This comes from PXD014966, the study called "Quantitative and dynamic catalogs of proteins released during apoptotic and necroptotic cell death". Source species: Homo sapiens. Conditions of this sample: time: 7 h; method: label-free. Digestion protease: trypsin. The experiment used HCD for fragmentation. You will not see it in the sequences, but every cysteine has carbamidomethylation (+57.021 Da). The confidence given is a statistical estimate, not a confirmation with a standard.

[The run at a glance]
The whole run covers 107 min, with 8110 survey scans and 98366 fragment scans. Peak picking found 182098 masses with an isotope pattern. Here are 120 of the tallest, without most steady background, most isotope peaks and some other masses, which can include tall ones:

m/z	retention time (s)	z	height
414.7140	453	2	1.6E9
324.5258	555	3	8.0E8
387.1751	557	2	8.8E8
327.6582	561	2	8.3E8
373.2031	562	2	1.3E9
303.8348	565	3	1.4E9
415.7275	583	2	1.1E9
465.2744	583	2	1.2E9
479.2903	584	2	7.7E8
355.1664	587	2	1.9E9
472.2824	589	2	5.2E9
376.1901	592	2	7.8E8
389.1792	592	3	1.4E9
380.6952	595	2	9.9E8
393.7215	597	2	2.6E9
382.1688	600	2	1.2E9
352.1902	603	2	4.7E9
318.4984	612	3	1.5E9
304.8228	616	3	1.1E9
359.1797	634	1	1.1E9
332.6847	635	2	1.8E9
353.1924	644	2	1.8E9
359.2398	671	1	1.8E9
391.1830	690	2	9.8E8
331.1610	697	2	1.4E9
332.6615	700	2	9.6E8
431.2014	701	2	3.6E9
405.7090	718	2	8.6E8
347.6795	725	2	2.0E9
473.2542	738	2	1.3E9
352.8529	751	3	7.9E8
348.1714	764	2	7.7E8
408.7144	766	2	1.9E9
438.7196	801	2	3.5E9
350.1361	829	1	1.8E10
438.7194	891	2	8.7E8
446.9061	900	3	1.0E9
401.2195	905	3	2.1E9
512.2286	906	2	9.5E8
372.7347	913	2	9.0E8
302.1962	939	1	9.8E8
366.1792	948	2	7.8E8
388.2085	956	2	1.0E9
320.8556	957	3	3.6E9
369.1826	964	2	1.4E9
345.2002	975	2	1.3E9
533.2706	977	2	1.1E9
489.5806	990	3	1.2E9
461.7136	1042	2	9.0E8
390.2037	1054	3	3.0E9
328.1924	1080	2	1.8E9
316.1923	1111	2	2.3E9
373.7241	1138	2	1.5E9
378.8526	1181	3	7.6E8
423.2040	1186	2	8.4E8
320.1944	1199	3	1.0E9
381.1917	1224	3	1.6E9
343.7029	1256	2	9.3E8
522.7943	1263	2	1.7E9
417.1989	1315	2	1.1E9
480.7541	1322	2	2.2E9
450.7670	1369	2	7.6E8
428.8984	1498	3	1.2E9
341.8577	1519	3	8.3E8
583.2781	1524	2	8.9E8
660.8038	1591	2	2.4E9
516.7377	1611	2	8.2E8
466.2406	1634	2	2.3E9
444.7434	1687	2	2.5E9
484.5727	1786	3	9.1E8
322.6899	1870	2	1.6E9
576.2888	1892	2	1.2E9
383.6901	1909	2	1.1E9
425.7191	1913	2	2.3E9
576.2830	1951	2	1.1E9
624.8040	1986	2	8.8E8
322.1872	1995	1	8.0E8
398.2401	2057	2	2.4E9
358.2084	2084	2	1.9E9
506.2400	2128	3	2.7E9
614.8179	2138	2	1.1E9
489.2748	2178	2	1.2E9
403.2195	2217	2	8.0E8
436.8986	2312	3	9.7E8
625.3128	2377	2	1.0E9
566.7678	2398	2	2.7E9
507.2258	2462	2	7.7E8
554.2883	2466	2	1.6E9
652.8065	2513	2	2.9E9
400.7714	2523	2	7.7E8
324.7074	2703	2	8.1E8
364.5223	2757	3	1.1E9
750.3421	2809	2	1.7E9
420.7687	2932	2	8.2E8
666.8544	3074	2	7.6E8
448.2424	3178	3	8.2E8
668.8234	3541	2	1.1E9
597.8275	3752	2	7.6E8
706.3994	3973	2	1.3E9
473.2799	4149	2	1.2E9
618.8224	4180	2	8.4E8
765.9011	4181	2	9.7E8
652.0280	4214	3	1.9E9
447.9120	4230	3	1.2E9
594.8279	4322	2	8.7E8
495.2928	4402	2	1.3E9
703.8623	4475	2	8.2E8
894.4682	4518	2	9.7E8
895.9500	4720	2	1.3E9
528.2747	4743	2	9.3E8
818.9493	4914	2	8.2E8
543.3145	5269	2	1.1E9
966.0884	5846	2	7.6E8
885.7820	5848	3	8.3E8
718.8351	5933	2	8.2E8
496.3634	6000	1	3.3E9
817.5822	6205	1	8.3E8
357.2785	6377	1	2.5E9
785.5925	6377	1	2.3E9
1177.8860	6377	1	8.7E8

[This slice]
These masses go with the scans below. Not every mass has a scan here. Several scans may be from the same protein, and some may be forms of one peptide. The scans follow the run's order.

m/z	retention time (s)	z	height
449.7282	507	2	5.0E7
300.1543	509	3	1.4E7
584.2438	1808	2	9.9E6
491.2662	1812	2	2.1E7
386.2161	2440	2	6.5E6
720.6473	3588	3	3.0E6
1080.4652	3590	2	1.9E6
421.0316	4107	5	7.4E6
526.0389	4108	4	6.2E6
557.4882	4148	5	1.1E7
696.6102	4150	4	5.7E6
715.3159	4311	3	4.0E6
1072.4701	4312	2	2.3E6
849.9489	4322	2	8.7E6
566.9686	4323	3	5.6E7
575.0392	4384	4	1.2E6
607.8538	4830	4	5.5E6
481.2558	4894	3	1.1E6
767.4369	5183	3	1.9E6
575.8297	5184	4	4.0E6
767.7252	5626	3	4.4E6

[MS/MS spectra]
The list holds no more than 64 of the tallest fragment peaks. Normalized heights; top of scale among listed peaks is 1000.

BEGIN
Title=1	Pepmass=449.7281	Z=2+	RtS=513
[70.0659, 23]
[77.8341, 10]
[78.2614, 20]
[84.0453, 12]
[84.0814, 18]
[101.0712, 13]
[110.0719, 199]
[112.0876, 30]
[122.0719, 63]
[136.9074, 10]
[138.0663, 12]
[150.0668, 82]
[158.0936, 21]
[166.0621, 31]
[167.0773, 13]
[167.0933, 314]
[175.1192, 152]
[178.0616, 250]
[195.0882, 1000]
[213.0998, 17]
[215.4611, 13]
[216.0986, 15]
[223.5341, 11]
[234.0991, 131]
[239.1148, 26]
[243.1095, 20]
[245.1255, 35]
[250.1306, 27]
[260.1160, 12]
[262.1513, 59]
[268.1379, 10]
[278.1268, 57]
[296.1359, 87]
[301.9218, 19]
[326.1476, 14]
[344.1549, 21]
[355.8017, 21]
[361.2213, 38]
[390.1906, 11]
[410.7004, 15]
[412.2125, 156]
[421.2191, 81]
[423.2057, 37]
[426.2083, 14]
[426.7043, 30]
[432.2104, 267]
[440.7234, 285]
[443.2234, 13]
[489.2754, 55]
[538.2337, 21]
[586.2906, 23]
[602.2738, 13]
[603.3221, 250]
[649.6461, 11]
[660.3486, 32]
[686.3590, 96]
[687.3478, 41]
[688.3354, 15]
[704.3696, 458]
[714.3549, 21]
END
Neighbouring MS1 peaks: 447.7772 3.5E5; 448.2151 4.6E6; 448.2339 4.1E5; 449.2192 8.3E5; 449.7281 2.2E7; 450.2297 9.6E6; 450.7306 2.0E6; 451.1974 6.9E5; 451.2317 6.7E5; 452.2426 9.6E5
Identified fragments: 175.1192 (y1), 262.1513 (y2), 361.2213 (y3), 489.2754 (y4), 603.3221 (y5), 704.3696 (y6), 421.2191 (y7++), 195.0882 (b2), 296.1359 (b3), 538.2337 (b5), 158.0936 (y1-NH3), 245.1255 (y2-NH3), 586.2906 (y5-NH3), 686.3590 (y6-H2O), 687.3478 (y6-NH3), 412.2125 (y7-H2O++), 278.1268 (b3-H2O), 167.0933 (a2), 268.1379 (a3), 440.7234 (p-H2O++), 216.0986 (int TN), 239.1148 (int HT), 243.1095 (int NQ), 326.1476 (int TNQ-H2O), 344.1549 (int TNQ), 443.2234 (int TNQV), 84.0453 (imm. Q-NH3), 101.0712 (imm. Q), 110.0719 (imm. H), 112.0876 (imm. R-NH3)
Proposed sequence: GHTNQVSR - very strong

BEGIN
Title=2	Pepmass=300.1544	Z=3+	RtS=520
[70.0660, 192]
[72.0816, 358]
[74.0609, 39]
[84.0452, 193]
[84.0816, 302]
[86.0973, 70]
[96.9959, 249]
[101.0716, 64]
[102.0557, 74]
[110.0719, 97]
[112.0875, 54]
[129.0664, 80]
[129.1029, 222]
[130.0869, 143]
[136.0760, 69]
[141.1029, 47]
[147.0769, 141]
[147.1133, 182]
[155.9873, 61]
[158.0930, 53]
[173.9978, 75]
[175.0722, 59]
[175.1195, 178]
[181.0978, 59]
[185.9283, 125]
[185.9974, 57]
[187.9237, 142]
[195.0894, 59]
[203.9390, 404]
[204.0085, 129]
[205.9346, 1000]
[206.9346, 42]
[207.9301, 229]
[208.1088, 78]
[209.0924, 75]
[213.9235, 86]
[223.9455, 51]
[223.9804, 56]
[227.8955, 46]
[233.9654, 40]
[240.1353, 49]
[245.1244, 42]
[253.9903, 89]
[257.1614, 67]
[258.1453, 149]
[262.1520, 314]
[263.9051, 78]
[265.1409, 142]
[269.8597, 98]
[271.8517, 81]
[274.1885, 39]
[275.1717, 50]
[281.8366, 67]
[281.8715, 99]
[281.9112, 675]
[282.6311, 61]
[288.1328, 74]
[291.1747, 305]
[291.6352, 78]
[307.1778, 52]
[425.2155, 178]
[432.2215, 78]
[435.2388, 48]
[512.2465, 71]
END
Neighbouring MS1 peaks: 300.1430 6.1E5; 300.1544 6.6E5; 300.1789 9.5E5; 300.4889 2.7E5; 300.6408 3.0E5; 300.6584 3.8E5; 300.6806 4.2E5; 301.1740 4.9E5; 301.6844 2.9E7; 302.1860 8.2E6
The same neutral mass as scan 1, in a different charge state and at about the same time. Shared peaks include scan 1's b2, y1 and y2.
Identified fragments: 175.1195 (y1), 262.1520 (y2), 195.0894 (b2), 158.0930 (y1-NH3), 245.1244 (y2-NH3), 72.0816 (imm. V), 74.0609 (imm. T), 84.0452 (imm. Q-NH3), 101.0716 (imm. Q), 110.0719 (imm. H), 112.0875 (imm. R-NH3)
Proposed sequence: GHTNQVSR - strong

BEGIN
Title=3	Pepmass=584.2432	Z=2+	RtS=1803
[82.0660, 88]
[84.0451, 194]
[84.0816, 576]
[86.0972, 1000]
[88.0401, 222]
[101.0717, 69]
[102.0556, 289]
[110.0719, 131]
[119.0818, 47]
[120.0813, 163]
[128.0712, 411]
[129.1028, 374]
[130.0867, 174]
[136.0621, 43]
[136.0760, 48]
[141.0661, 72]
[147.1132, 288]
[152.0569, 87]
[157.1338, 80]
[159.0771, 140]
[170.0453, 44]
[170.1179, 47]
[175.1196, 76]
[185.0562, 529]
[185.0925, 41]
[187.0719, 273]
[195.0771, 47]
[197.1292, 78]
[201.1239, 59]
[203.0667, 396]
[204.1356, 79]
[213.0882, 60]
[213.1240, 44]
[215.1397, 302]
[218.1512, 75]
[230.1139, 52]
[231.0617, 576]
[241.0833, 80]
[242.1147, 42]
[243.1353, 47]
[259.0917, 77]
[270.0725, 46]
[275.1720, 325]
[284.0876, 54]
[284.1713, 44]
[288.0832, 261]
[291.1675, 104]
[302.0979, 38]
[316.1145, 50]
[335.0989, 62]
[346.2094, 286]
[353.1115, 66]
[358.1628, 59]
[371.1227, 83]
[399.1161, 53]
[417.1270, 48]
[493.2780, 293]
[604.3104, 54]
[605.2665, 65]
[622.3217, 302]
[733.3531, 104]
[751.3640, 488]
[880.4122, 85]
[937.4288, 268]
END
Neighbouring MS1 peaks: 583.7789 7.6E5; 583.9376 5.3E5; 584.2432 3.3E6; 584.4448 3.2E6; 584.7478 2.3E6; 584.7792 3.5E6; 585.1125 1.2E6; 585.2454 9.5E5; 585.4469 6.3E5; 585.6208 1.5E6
Identified fragments: 147.1132 (y1), 218.1512 (y2), 275.1720 (y3), 346.2094 (y4), 493.2780 (y5), 622.3217 (y6), 751.3640 (y7), 880.4122 (y8), 937.4288 (y9), 231.0617 (b2), 288.0832 (b3), 417.1270 (b4), 129.1028 (y1-H2O), 130.0867 (y1-NH3), 201.1239 (y2-NH3), 604.3104 (y6-H2O), 733.3531 (y7-H2O), 270.0725 (b3-H2O), 399.1161 (b4-H2O), 88.0401 (a1), 203.0667 (a2), 159.0771 (int GE-CO), 187.0719 (int GE), 241.0833 (int EE-H2O), 259.0917 (int EE), 284.0876 (int DGE-H2O), 302.0979 (int DGE), 316.1145 (int GEE), 84.0451 (imm. E-H2O), 84.0816 (imm. K-NH3), 102.0556 (imm. E), 120.0813 (imm. F)
Proposed sequence: DDGEEEFAGAK - very strong

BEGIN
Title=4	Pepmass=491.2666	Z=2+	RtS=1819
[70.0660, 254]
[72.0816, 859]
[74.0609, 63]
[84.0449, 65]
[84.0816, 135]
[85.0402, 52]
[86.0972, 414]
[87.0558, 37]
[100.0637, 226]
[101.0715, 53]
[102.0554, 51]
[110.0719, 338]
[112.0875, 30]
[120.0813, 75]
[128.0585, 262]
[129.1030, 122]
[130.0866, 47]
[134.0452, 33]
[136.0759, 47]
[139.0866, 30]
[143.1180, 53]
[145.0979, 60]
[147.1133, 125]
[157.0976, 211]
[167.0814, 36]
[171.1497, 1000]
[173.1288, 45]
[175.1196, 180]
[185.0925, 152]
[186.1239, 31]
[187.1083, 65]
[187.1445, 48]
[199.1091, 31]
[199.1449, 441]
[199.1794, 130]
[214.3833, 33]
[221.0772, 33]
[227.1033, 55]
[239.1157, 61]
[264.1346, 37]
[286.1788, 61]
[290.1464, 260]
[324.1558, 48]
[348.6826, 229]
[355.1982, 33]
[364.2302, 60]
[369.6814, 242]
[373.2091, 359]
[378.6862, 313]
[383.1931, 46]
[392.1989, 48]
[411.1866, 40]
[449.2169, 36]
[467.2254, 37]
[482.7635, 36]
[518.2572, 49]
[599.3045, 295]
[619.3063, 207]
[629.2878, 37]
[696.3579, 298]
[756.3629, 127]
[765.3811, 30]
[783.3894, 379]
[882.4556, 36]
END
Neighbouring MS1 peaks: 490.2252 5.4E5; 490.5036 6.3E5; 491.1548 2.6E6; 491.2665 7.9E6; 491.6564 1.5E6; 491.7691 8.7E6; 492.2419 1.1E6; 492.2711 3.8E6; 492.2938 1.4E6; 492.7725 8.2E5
Identified fragments: 147.1133 (y1), 373.2091 (y3), 599.3045 (y5), 696.3579 (y6), 348.6826 (y6++), 783.3894 (y7), 392.1989 (y7++), 882.4556 (y8), 199.1449 (b2), 286.1788 (b3), 129.1030 (y1-H2O), 130.0866 (y1-NH3), 355.1982 (y3-H2O), 765.3811 (y7-H2O), 383.1931 (y7-H2O++), 171.1497 (a2), 157.0976 (int SP-CO), 167.0814 (int SP-H2O), 185.0925 (int SP), 187.1083 (int VS), 199.1091 (int PE-CO), 227.1033 (int PE), 324.1558 (int PPE), 411.1866 (int SPPE), 70.0660 (imm. P), 72.0816 (imm. V), 84.0449 (imm. E-H2O), 84.0816 (imm. K-NH3), 102.0554 (imm. E)
Proposed sequence: VVSPPEPEK - very strong

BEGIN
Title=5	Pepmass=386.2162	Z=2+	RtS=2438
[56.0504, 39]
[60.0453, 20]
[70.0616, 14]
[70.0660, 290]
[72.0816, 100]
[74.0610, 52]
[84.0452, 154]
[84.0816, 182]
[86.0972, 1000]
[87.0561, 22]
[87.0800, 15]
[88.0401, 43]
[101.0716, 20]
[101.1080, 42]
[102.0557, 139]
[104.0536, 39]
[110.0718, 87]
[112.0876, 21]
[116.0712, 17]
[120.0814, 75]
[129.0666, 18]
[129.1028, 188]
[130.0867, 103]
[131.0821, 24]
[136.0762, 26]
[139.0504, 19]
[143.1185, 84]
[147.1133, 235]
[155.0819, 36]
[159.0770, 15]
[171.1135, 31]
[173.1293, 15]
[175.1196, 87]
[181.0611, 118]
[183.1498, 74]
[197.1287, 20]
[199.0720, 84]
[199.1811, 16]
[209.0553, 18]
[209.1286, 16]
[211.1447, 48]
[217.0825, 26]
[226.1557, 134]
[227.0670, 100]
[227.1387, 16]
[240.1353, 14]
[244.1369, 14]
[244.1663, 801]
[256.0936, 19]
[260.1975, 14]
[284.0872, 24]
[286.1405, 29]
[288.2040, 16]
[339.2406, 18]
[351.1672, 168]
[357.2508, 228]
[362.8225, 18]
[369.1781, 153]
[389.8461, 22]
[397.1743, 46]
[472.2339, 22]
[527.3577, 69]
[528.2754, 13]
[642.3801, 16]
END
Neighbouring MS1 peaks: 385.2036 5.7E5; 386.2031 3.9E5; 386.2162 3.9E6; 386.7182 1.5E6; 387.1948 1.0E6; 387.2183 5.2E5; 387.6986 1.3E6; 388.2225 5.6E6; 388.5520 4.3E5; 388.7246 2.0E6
Identified fragments: 147.1133 (y1), 244.1663 (y2), 357.2508 (y3), 527.3577 (y5), 642.3801 (y6), 129.1028 (y1-H2O), 130.0867 (y1-NH3), 226.1557 (y2-H2O), 227.1387 (y2-NH3), 339.2406 (y3-H2O), 227.0670 (b2-H2O), 284.0872 (b3-H2O), 397.1743 (b4-H2O), 102.0557 (a1), 217.0825 (a2), 143.1185 (int GL-CO), 171.1135 (int GL), 183.1498 (int LP-CO), 211.1447 (int LP), 286.1405 (int DGL), 70.0660 (imm. P), 84.0452 (imm. E-H2O), 84.0816 (imm. K-NH3), 86.0972 (imm. L/I), 88.0401 (imm. D), 101.1080 (imm. K)
Proposed sequence: EDGLLPK - very strong

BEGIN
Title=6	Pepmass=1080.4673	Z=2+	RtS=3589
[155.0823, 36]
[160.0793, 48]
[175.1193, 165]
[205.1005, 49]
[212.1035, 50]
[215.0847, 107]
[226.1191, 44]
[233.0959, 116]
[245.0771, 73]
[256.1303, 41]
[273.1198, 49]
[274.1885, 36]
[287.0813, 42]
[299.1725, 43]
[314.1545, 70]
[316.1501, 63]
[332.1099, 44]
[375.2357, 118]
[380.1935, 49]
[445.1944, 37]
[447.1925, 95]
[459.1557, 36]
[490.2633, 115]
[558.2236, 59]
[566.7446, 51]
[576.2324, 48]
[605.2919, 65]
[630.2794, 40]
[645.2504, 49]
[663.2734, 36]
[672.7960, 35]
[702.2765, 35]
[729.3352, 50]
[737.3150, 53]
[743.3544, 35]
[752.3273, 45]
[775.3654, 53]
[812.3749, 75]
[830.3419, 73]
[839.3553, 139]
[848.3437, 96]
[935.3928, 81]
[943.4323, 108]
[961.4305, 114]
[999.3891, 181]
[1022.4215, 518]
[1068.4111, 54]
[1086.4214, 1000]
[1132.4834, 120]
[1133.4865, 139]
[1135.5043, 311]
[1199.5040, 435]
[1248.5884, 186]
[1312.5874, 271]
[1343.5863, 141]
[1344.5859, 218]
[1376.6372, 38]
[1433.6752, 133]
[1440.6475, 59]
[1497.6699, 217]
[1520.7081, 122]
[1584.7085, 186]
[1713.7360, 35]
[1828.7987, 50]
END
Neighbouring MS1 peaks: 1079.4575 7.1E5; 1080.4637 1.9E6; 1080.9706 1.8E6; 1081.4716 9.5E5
Identified fragments: 175.1193 (y1), 274.1885 (y2), 375.2357 (y3), 490.2633 (y4), 605.2919 (y5), 752.3273 (y6), 839.3553 (y7), 999.3891 (y8), 1086.4214 (y9), 1199.5040 (y10), 1312.5874 (y11), 1440.6475 (y12), 1497.6699 (y13), 1584.7085 (y14), 1713.7360 (y15), 233.0959 (b2), 447.1925 (b4), 576.2324 (b5), 663.2734 (b6), 848.3437 (b8), 961.4305 (b9), 935.3928 (y8-CH4SO), 1022.4215 (y9-CH4SO), 1068.4111 (y9-H2O), 1135.5043 (y10-CH4SO), 1248.5884 (y11-CH4SO), 1433.6752 (y13-CH4SO), 1520.7081 (y14-CH4SO), 215.0847 (b2-H2O), 314.1545 (b3-H2O), 558.2236 (b5-H2O), 645.2504 (b6-H2O), 702.2765 (b7-H2O), 830.3419 (b8-H2O), 943.4323 (b9-H2O), 205.1005 (a2), 245.0771 (int DE), 273.1198 (int SGQ), 299.1725 (int GQL), 316.1501 (int TVD), 332.1099 (int DES), 445.1944 (int TVDE)
Proposed sequence: MTVDESGQLISCSM[+15.9949]DDTVR - very strong

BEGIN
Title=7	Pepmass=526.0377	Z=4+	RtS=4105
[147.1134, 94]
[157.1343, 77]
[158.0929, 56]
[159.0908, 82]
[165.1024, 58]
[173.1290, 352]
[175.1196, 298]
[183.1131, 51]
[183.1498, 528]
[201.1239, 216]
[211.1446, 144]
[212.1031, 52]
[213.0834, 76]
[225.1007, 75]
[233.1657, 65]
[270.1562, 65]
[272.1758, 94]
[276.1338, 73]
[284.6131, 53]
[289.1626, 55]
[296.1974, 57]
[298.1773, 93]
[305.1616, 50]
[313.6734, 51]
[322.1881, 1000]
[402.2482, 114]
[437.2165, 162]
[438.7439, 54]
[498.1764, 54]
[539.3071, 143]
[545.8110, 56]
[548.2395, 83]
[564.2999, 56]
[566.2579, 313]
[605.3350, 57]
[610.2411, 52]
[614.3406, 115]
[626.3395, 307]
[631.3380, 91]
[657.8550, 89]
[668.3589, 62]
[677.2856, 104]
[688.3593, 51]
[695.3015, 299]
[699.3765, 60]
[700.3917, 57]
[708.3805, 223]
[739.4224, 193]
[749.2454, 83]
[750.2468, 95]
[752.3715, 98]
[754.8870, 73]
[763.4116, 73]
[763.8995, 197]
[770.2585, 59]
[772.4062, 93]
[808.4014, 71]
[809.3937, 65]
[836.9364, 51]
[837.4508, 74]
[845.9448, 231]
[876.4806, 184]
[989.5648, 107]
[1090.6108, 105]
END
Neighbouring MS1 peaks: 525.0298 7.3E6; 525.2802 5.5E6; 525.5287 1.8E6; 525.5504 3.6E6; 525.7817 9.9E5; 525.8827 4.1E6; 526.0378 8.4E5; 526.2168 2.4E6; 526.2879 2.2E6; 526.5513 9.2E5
Identified fragments: 175.1196 (y1), 289.1626 (y2), 402.2482 (y3), 539.3071 (y4), 270.1562 (y4++), 626.3395 (y5), 313.6734 (y5++), 739.4224 (y6), 876.4806 (y7), 438.7439 (y7++), 989.5648 (y8), 1090.6108 (y9), 545.8110 (y9++), 614.3406 (y10++), 657.8550 (y11++), 708.3805 (y12++), 772.4062 (y13++), 845.9448 (y14++), 564.2999 (y14+++), 211.1446 (b2), 298.1773 (b3), 158.0929 (y1-NH3), 305.1616 (y5-NH3++), 605.3350 (y10-H2O++), 699.3765 (y12-H2O++), 763.4116 (y13-H2O++), 763.8995 (y13-NH3++), 836.9364 (y14-H2O++), 183.1498 (a2), 173.1290 (int LS-CO), 183.1131 (int LS-H2O), 201.1239 (int LS), 225.1007 (int SH), 276.1338 (int FQ)
Proposed sequence: PLSLFQTSHTLHLSHLNR - very strong

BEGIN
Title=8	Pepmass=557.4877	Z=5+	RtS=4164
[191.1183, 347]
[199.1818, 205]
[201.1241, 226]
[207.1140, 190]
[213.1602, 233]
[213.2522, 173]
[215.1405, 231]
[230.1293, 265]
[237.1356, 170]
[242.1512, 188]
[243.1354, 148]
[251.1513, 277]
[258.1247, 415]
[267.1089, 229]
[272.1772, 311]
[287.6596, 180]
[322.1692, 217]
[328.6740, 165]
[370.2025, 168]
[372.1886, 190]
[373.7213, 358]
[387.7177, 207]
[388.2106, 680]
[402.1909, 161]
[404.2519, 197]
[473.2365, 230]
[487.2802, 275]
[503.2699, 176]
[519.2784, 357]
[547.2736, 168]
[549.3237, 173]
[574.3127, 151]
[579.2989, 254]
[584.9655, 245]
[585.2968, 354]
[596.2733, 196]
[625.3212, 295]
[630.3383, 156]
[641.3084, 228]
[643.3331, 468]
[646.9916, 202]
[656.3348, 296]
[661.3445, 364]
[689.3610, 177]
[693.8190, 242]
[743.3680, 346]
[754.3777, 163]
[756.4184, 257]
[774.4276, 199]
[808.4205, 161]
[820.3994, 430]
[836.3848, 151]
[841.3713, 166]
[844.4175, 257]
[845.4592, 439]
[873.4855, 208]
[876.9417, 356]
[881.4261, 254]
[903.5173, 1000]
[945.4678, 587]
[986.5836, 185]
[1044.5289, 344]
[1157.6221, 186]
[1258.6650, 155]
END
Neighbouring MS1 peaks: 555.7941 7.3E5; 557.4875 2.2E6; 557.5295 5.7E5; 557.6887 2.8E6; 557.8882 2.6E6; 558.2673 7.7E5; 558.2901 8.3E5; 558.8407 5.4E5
Identified fragments: 404.2519 (y4), 519.2784 (y5), 656.3348 (y6), 328.6740 (y6++), 743.3680 (y7), 372.1886 (y7++), 844.4175 (y8), 945.4678 (y9), 473.2365 (y9++), 1044.5289 (y10), 1157.6221 (y11), 1258.6650 (y12), 820.3994 (y15++), 547.2736 (y15+++), 876.9417 (y16++), 584.9655 (y16+++), 646.9916 (y17+++), 251.1513 (b2), 388.2106 (b3), 487.2802 (b4), 574.3127 (b5), 287.6596 (b5++), 661.3445 (b6), 774.4276 (b7), 387.7177 (b7++), 845.4592 (b8), 630.3383 (b11++), 689.3610 (y13-H2O++), 370.2025 (b3-H2O), 643.3331 (b6-H2O), 322.1692 (b6-H2O++), 756.4184 (b7-H2O), 754.3777 (b13-H2O++), 201.1241 (int SL), 213.1602 (int LV), 215.1405 (int TL), 230.1293 (int AW-CO), 237.1356 (int HV), 258.1247 (int AW), 267.1089 (int EH), 585.2968 (y16+++ iso1)
Proposed sequence: LHHVSSLAWLDEHTLVTTSHDASVK - very strong

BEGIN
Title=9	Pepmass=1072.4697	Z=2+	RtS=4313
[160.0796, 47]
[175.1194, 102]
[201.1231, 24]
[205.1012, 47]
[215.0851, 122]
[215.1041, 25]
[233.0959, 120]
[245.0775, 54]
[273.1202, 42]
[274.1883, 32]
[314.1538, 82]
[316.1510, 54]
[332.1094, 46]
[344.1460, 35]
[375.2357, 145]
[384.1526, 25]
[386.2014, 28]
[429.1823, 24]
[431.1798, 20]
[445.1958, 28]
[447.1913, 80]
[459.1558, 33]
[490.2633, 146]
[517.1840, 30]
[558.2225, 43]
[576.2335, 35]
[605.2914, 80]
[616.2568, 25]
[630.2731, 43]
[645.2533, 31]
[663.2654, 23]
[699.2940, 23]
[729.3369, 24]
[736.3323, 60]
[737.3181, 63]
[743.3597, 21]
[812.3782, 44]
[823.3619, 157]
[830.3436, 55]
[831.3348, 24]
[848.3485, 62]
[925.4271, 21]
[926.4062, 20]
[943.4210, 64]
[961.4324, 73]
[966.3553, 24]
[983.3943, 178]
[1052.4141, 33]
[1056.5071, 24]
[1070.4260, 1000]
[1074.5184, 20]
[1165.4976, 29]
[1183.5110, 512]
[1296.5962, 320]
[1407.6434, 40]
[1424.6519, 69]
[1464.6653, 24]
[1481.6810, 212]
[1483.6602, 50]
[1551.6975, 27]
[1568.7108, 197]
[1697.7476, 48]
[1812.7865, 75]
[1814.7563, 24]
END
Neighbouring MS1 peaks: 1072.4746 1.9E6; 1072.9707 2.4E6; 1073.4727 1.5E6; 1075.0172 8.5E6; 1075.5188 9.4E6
Against scan 6, this peptide measures about 16.00 Da lighter. The peaks in common include that scan's b6, b8, b9, y1, y2, y3, y4 and y5. Moved by the same mass: that scan's y6 to 736.3323, y7 to 823.3619, y8 to 983.3943, y9 to 1070.4260, y10 to 1183.5110.
Identified fragments: 175.1194 (y1), 274.1883 (y2), 375.2357 (y3), 490.2633 (y4), 605.2914 (y5), 736.3323 (y6), 823.3619 (y7), 983.3943 (y8), 1070.4260 (y9), 1183.5110 (y10), 1296.5962 (y11), 1424.6519 (y12), 1481.6810 (y13), 1568.7108 (y14), 1697.7476 (y15), 1812.7865 (y16), 233.0959 (b2), 447.1913 (b4), 576.2335 (b5), 663.2654 (b6), 848.3485 (b8), 961.4324 (b9), 1074.5184 (b10), 1052.4141 (y9-H2O), 1165.4976 (y10-H2O), 215.0851 (b2-H2O), 314.1538 (b3-H2O), 429.1823 (b4-H2O), 558.2225 (b5-H2O), 645.2533 (b6-H2O), 830.3436 (b8-H2O), 943.4210 (b9-H2O), 1056.5071 (b10-H2O), 205.1012 (a2), 201.1231 (int TV), 215.1041 (int VD), 245.0775 (int DE), 273.1202 (int SGQ), 316.1510 (int TVD), 332.1094 (int DES), 344.1460 (int VDE), 386.2014 (int SGQL), 431.1798 (int VDES), 445.1958 (int TVDE)
Proposed sequence: MTVDESGQLISCSMDDTVR - very strong

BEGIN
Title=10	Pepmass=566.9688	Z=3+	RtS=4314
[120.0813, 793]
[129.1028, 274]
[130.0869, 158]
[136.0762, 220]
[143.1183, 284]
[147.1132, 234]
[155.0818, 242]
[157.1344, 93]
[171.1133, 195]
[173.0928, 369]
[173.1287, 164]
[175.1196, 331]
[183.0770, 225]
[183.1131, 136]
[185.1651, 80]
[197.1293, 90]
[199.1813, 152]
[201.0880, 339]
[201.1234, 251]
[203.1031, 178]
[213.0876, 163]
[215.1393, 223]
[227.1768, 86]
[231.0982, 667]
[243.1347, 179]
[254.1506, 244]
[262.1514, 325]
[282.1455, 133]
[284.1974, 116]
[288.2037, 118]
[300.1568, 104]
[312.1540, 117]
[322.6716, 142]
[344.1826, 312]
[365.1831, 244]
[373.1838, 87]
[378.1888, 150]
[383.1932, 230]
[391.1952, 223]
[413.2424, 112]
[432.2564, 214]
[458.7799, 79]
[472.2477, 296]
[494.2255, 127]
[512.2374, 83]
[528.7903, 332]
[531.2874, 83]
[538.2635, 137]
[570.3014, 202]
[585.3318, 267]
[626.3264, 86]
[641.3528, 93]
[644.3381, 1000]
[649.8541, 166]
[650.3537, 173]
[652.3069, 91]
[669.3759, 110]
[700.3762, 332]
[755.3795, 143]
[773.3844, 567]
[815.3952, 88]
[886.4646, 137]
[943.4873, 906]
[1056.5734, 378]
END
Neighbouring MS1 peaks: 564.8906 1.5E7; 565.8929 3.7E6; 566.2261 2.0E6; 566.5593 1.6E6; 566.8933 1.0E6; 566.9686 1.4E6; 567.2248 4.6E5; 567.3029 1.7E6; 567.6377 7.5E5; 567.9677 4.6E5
Identified fragments: 147.1132 (y1), 432.2564 (y3), 644.3381 (y5), 322.6716 (y5++), 773.3844 (y6), 886.4646 (y7), 943.4873 (y8), 472.2477 (y8++), 1056.5734 (y9), 528.7903 (y9++), 585.3318 (y10++), 649.8541 (y11++), 700.3762 (y12++), 201.0880 (b2), 300.1568 (b3), 129.1028 (y1-H2O), 130.0869 (y1-NH3), 626.3264 (y5-H2O), 378.1888 (y6-H2O++), 183.0770 (b2-H2O), 282.1455 (b3-H2O), 383.1932 (b4-H2O), 512.2374 (b5-H2O), 173.0928 (a2), 143.1183 (int AV-CO), 171.1133 (int AV), 173.1287 (int VT-CO), 183.1131 (int VT-H2O), 199.1813 (int IL-CO), 201.1234 (int VT), 203.1031 (int TE-CO), 213.0876 (int PD), 215.1393 (int EI-CO), 227.1768 (int IL), 231.0982 (int TE), 243.1347 (int EI), 284.1974 (int ILG), 344.1826 (int TEI), 413.2424 (int EILG), 650.3537 (y11++ iso1)
Proposed sequence: EAVTEILGIEPDREK - very strong

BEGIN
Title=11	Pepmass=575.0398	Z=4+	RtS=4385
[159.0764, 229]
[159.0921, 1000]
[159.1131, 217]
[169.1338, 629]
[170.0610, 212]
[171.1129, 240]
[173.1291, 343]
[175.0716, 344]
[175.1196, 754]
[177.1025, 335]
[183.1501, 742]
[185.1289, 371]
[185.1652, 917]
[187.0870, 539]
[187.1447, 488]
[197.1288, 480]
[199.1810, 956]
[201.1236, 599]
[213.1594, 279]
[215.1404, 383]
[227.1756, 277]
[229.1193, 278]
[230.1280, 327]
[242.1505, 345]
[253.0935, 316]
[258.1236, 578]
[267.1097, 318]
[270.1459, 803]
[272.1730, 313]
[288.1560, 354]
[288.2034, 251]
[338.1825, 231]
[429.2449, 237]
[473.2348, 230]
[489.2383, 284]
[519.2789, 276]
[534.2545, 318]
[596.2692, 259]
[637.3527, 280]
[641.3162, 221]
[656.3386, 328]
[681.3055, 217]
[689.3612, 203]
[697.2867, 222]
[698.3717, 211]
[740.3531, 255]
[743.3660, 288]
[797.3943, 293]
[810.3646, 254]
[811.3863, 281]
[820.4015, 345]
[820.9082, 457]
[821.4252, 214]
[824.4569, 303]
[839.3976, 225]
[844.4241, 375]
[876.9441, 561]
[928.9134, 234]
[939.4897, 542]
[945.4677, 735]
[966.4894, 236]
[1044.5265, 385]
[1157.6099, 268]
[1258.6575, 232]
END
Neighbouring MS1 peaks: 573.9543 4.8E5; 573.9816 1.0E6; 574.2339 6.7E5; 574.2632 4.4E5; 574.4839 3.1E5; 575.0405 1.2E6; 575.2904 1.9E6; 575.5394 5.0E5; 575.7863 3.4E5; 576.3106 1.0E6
Against scan 8, the neutral mass is about 486.27 Da lighter. The peaks in common include scan 8's y8, y9, y9++, y10, y11, y12, y15++ and y16++. Shifted by that mass: that scan's b6 to 175.0716 (b2 here), b7 to 288.1560 (b3 here).
Identified fragments: 519.2789 (y5), 656.3386 (y6), 743.3660 (y7), 844.4241 (y8), 945.4677 (y9), 473.2348 (y9++), 1044.5265 (y10), 1157.6099 (y11), 1258.6575 (y12), 698.3717 (y13++), 820.4015 (y15++), 876.9441 (y16++), 175.0716 (b2), 288.1560 (b3), 821.4252 (b15++), 689.3612 (y13-H2O++), 811.3863 (y15-H2O++), 270.1459 (b3-H2O), 159.0921 (imm. W), 820.9082 (y15++ iso1)
Proposed sequence: SSLAWLDEHTLVTTSHDASVK - very strong

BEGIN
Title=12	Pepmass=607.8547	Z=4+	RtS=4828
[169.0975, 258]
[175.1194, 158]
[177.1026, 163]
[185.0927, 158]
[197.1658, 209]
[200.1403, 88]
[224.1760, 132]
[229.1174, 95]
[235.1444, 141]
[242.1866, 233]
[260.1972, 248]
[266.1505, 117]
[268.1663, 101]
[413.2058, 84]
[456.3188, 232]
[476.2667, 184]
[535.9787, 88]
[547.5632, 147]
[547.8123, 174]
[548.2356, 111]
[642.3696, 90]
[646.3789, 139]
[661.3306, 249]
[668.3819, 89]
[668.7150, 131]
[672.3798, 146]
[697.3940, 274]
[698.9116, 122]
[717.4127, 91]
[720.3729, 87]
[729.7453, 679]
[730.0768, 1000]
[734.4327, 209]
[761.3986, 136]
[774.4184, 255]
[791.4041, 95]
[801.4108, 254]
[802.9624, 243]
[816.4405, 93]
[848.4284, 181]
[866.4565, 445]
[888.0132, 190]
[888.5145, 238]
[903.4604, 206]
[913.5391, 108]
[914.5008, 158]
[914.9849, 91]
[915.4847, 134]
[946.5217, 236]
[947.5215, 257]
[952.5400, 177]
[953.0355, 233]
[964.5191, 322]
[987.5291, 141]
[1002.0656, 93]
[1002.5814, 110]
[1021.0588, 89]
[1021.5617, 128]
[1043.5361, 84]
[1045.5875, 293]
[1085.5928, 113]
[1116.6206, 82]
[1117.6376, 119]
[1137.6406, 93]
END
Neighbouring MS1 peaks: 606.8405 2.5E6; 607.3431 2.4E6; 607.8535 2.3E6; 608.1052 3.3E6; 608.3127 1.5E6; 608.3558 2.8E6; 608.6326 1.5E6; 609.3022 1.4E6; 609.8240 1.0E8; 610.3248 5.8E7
Identified fragments: 260.1972 (y2), 456.3188 (y4), 1085.5928 (y10), 642.3696 (y12++), 698.9116 (y13++), 734.4327 (y14++), 802.9624 (y15++), 888.0132 (y17++), 952.5400 (y18++), 1002.0656 (y19++), 668.3819 (y19+++), 1045.5875 (y20++), 697.3940 (y20+++), 729.7453 (y21+++), 547.5632 (y21++++), 242.1866 (b2), 224.1760 (b2-H2O), 413.2058 (int PSVE), 547.8123 (y21++++ iso1), 668.7150 (y19+++ iso1), 730.0768 (y21+++ iso1), 888.5145 (y17++ iso1), 953.0355 (y18++ iso1)
Proposed sequence: KLPSVEGLHAIVVSDRDGVPVIK - very strong
Another precursor seems to contribute: RFDEILEASDGIMVAR [z=3] - 175.1194 (y1), 476.2667 (y4), 661.3306 (b5), 761.3986 (y7), 774.4184 (b6), 848.4284 (y8), 903.4604 (b7)

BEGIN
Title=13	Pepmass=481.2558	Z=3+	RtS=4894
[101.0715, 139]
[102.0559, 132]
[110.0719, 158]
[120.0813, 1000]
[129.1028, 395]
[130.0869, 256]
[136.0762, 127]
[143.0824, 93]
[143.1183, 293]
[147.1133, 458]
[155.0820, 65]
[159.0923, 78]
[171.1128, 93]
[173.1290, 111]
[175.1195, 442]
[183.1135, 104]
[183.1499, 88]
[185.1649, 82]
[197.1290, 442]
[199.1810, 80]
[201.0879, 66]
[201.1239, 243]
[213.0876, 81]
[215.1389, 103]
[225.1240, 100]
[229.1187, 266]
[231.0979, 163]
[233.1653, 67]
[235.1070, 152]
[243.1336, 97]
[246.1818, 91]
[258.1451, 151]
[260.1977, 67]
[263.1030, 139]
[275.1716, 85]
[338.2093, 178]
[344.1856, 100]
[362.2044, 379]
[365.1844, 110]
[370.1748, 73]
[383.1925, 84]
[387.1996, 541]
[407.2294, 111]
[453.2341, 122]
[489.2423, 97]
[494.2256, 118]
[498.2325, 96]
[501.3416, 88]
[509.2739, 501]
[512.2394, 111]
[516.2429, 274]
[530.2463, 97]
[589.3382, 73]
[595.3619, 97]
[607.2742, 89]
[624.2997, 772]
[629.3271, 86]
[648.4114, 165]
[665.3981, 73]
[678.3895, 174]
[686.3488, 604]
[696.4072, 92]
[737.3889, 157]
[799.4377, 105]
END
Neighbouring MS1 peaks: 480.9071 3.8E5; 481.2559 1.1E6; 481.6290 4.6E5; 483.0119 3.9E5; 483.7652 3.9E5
Against scan 10, this peptide measures about 257.14 Da lighter. The peaks in common include scan 10's b2. Shifted by that mass: scan 10's y3 to 175.1195 (y1 here), y5 to 387.1996 (y3 here), y6 to 516.2429 (y4 here), y7 to 629.3271 (y5 here), y8 to 686.3488 (y6 here).
Identified fragments: 175.1195 (y1), 387.1996 (y3), 516.2429 (y4), 629.3271 (y5), 686.3488 (y6), 799.4377 (y7), 201.0879 (b2), 530.2463 (b5), 370.1748 (y3-NH3), 498.2325 (y4-H2O), 383.1925 (b4-H2O), 512.2394 (b5-H2O), 102.0559 (a1), 344.1856 (int TEI)
Proposed sequence: EAVTEILGIEPDR - very strong
Another precursor seems to contribute: IERPVTVFLQLK [z=3] - 147.1133 (y1), 243.1336 (b2), 260.1977 (y2), 501.3416 (y4), 595.3619 (b5), 648.4114 (y5), 696.4072 (b6)

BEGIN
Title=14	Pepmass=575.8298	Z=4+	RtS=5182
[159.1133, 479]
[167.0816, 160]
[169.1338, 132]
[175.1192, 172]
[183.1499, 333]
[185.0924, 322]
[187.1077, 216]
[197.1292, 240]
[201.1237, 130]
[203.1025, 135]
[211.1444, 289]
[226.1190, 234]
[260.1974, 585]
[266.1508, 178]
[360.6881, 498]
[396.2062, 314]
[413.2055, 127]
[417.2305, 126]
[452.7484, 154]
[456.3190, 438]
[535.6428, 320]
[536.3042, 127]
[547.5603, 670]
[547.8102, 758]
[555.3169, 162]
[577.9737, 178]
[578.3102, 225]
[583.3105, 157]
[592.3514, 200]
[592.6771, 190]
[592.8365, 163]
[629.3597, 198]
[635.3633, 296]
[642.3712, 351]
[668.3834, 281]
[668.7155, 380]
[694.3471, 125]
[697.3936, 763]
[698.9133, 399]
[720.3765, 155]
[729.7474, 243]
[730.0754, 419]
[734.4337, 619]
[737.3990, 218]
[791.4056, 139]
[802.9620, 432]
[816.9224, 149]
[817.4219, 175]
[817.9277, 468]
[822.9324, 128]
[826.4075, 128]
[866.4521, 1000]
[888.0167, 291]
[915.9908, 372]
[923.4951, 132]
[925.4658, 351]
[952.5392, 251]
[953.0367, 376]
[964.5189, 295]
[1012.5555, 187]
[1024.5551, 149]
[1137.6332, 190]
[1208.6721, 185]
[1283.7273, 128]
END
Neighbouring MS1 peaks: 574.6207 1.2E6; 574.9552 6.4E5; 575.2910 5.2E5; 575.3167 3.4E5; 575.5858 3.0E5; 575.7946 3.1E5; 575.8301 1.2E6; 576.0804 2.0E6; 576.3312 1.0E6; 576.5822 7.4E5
Against scan 12, this peptide measures about 128.10 Da lighter. Recurring here: scan 12's y14++, y15++, y17++, y18++, y19+++, y20+++, y21+++ and y21++++.
Identified fragments: 260.1974 (y2), 456.3190 (y4), 592.8365 (y11++), 1283.7273 (y12), 642.3712 (y12++), 698.9133 (y13++), 734.4337 (y14++), 802.9620 (y15++), 535.6428 (y15+++), 888.0167 (y17++), 592.3514 (y17+++), 952.5392 (y18++), 635.3633 (y18+++), 668.3834 (y19+++), 697.3936 (y20+++), 729.7474 (y21+++), 547.5603 (y21++++), 211.1444 (b2), 583.3105 (b6), 417.2305 (b8++), 452.7484 (b9++), 1012.5555 (b20-NH3++), 183.1499 (a2), 555.3169 (a6), 413.2055 (int PSVE), 547.8102 (y21++++ iso1), 668.7155 (y19+++ iso1), 730.0754 (y21+++ iso1), 953.0367 (y18++ iso1)
Proposed sequence: LPSVEGLHAIVVSDRDGVPVIK - very strong

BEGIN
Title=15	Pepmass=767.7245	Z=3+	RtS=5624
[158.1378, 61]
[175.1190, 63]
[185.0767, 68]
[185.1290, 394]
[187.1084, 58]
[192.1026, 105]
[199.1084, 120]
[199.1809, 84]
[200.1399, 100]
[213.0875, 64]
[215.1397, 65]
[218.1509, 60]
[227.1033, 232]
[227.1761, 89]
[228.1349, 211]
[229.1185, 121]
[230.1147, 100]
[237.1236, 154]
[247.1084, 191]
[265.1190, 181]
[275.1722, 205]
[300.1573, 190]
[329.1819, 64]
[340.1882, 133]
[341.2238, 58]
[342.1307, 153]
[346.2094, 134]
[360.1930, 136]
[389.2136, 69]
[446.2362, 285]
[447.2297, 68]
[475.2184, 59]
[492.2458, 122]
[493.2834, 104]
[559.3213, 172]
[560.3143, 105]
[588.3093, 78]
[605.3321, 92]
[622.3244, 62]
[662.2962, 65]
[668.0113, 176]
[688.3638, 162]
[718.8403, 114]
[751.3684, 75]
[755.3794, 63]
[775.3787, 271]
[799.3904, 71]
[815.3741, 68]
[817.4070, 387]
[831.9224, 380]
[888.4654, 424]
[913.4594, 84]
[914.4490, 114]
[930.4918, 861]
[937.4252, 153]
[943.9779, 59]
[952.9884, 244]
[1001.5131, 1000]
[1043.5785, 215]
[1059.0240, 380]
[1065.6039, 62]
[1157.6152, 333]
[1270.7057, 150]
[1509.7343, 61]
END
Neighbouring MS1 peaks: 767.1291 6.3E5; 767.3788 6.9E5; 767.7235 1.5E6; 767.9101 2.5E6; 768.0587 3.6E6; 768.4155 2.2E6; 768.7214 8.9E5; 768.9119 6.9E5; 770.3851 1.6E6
Relative to scan 3, this peptide measures about 1133.68 Da heavier. Recurring here: that scan's y2, y3, y4, y5, y6, y7 and y9.
Identified fragments: 218.1509 (y2), 275.1722 (y3), 346.2094 (y4), 493.2834 (y5), 622.3244 (y6), 751.3684 (y7), 937.4252 (y9), 662.2962 (y12++), 718.8403 (y13++), 775.3787 (y14++), 831.9224 (y15++), 888.4654 (y16++), 952.9884 (y17++), 1001.5131 (y18++), 668.0113 (y18+++), 1059.0240 (y19++), 185.1290 (b2), 300.1573 (b3), 200.1399 (y2-H2O), 329.1819 (y4-NH3), 943.9779 (y17-H2O++), 199.1084 (int PE-CO), 199.1809 (int LL-CO), 213.0875 (int DP), 227.1033 (int PE), 227.1761 (int LL), 229.1185 (int LD), 340.1882 (int PEL), 342.1307 (int DPE)
Proposed sequence: ALDPELLLLRDDGEEEFAGAK - very strong

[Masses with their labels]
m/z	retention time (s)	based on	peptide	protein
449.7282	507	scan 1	GHTNQVSR	WDR1
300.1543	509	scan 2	GHTNQVSR	WDR1
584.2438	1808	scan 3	DDGEEEFAGAK	CCAR2
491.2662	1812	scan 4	VVSPPEPEK	CCAR2
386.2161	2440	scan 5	EDGLLPK	CCAR2
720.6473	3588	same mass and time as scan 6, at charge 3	MTVDESGQLISCSM[+15.9949]DDTVR	WDR1
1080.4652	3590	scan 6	MTVDESGQLISCSM[+15.9949]DDTVR	WDR1
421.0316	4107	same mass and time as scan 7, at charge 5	PLSLFQTSHTLHLSHLNR	CCAR2
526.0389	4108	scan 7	PLSLFQTSHTLHLSHLNR	CCAR2
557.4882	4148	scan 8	LHHVSSLAWLDEHTLVTTSHDASVK	WDR1
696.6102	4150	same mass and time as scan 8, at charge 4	LHHVSSLAWLDEHTLVTTSHDASVK	WDR1
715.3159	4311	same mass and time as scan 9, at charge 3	MTVDESGQLISCSMDDTVR	WDR1
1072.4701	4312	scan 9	MTVDESGQLISCSMDDTVR	WDR1
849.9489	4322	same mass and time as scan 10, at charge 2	EAVTEILGIEPDREK	TSN
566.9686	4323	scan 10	EAVTEILGIEPDREK	TSN
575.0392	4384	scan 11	SSLAWLDEHTLVTTSHDASVK	WDR1
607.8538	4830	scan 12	KLPSVEGLHAIVVSDRDGVPVIK	LAMTOR3
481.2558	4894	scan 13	EAVTEILGIEPDR	TSN
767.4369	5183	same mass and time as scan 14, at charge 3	LPSVEGLHAIVVSDRDGVPVIK	LAMTOR3
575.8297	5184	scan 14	LPSVEGLHAIVVSDRDGVPVIK	LAMTOR3
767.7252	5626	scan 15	ALDPELLLLRDDGEEEFAGAK	CCAR2

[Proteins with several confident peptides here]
- Scans 1, 2, 6, 8, 9 and 11: 4 peptides of WD repeat-containing protein 1 (WDR1, O75083). These scans cover residues 363-389 and 576-600 of its 606 residues.
- Scans 3, 4, 5, 7 and 15: 5 peptides of Cell cycle and apoptosis regulator protein 2 (CCAR2, Q8N163). These scans cover residues 163-180, 567-575, 617-623 and 647-667 of its 923 residues.
- Scans 10 and 13: 2 peptides of Translin (TSN, Q15631). These scans cover residues 117-131 of its 228 residues.
- Scans 12 and 14: 2 peptides of Ragulator complex protein LAMTOR3 (LAMTOR3, Q9UHA4). These scans cover residues 12-34 of its 124 residues.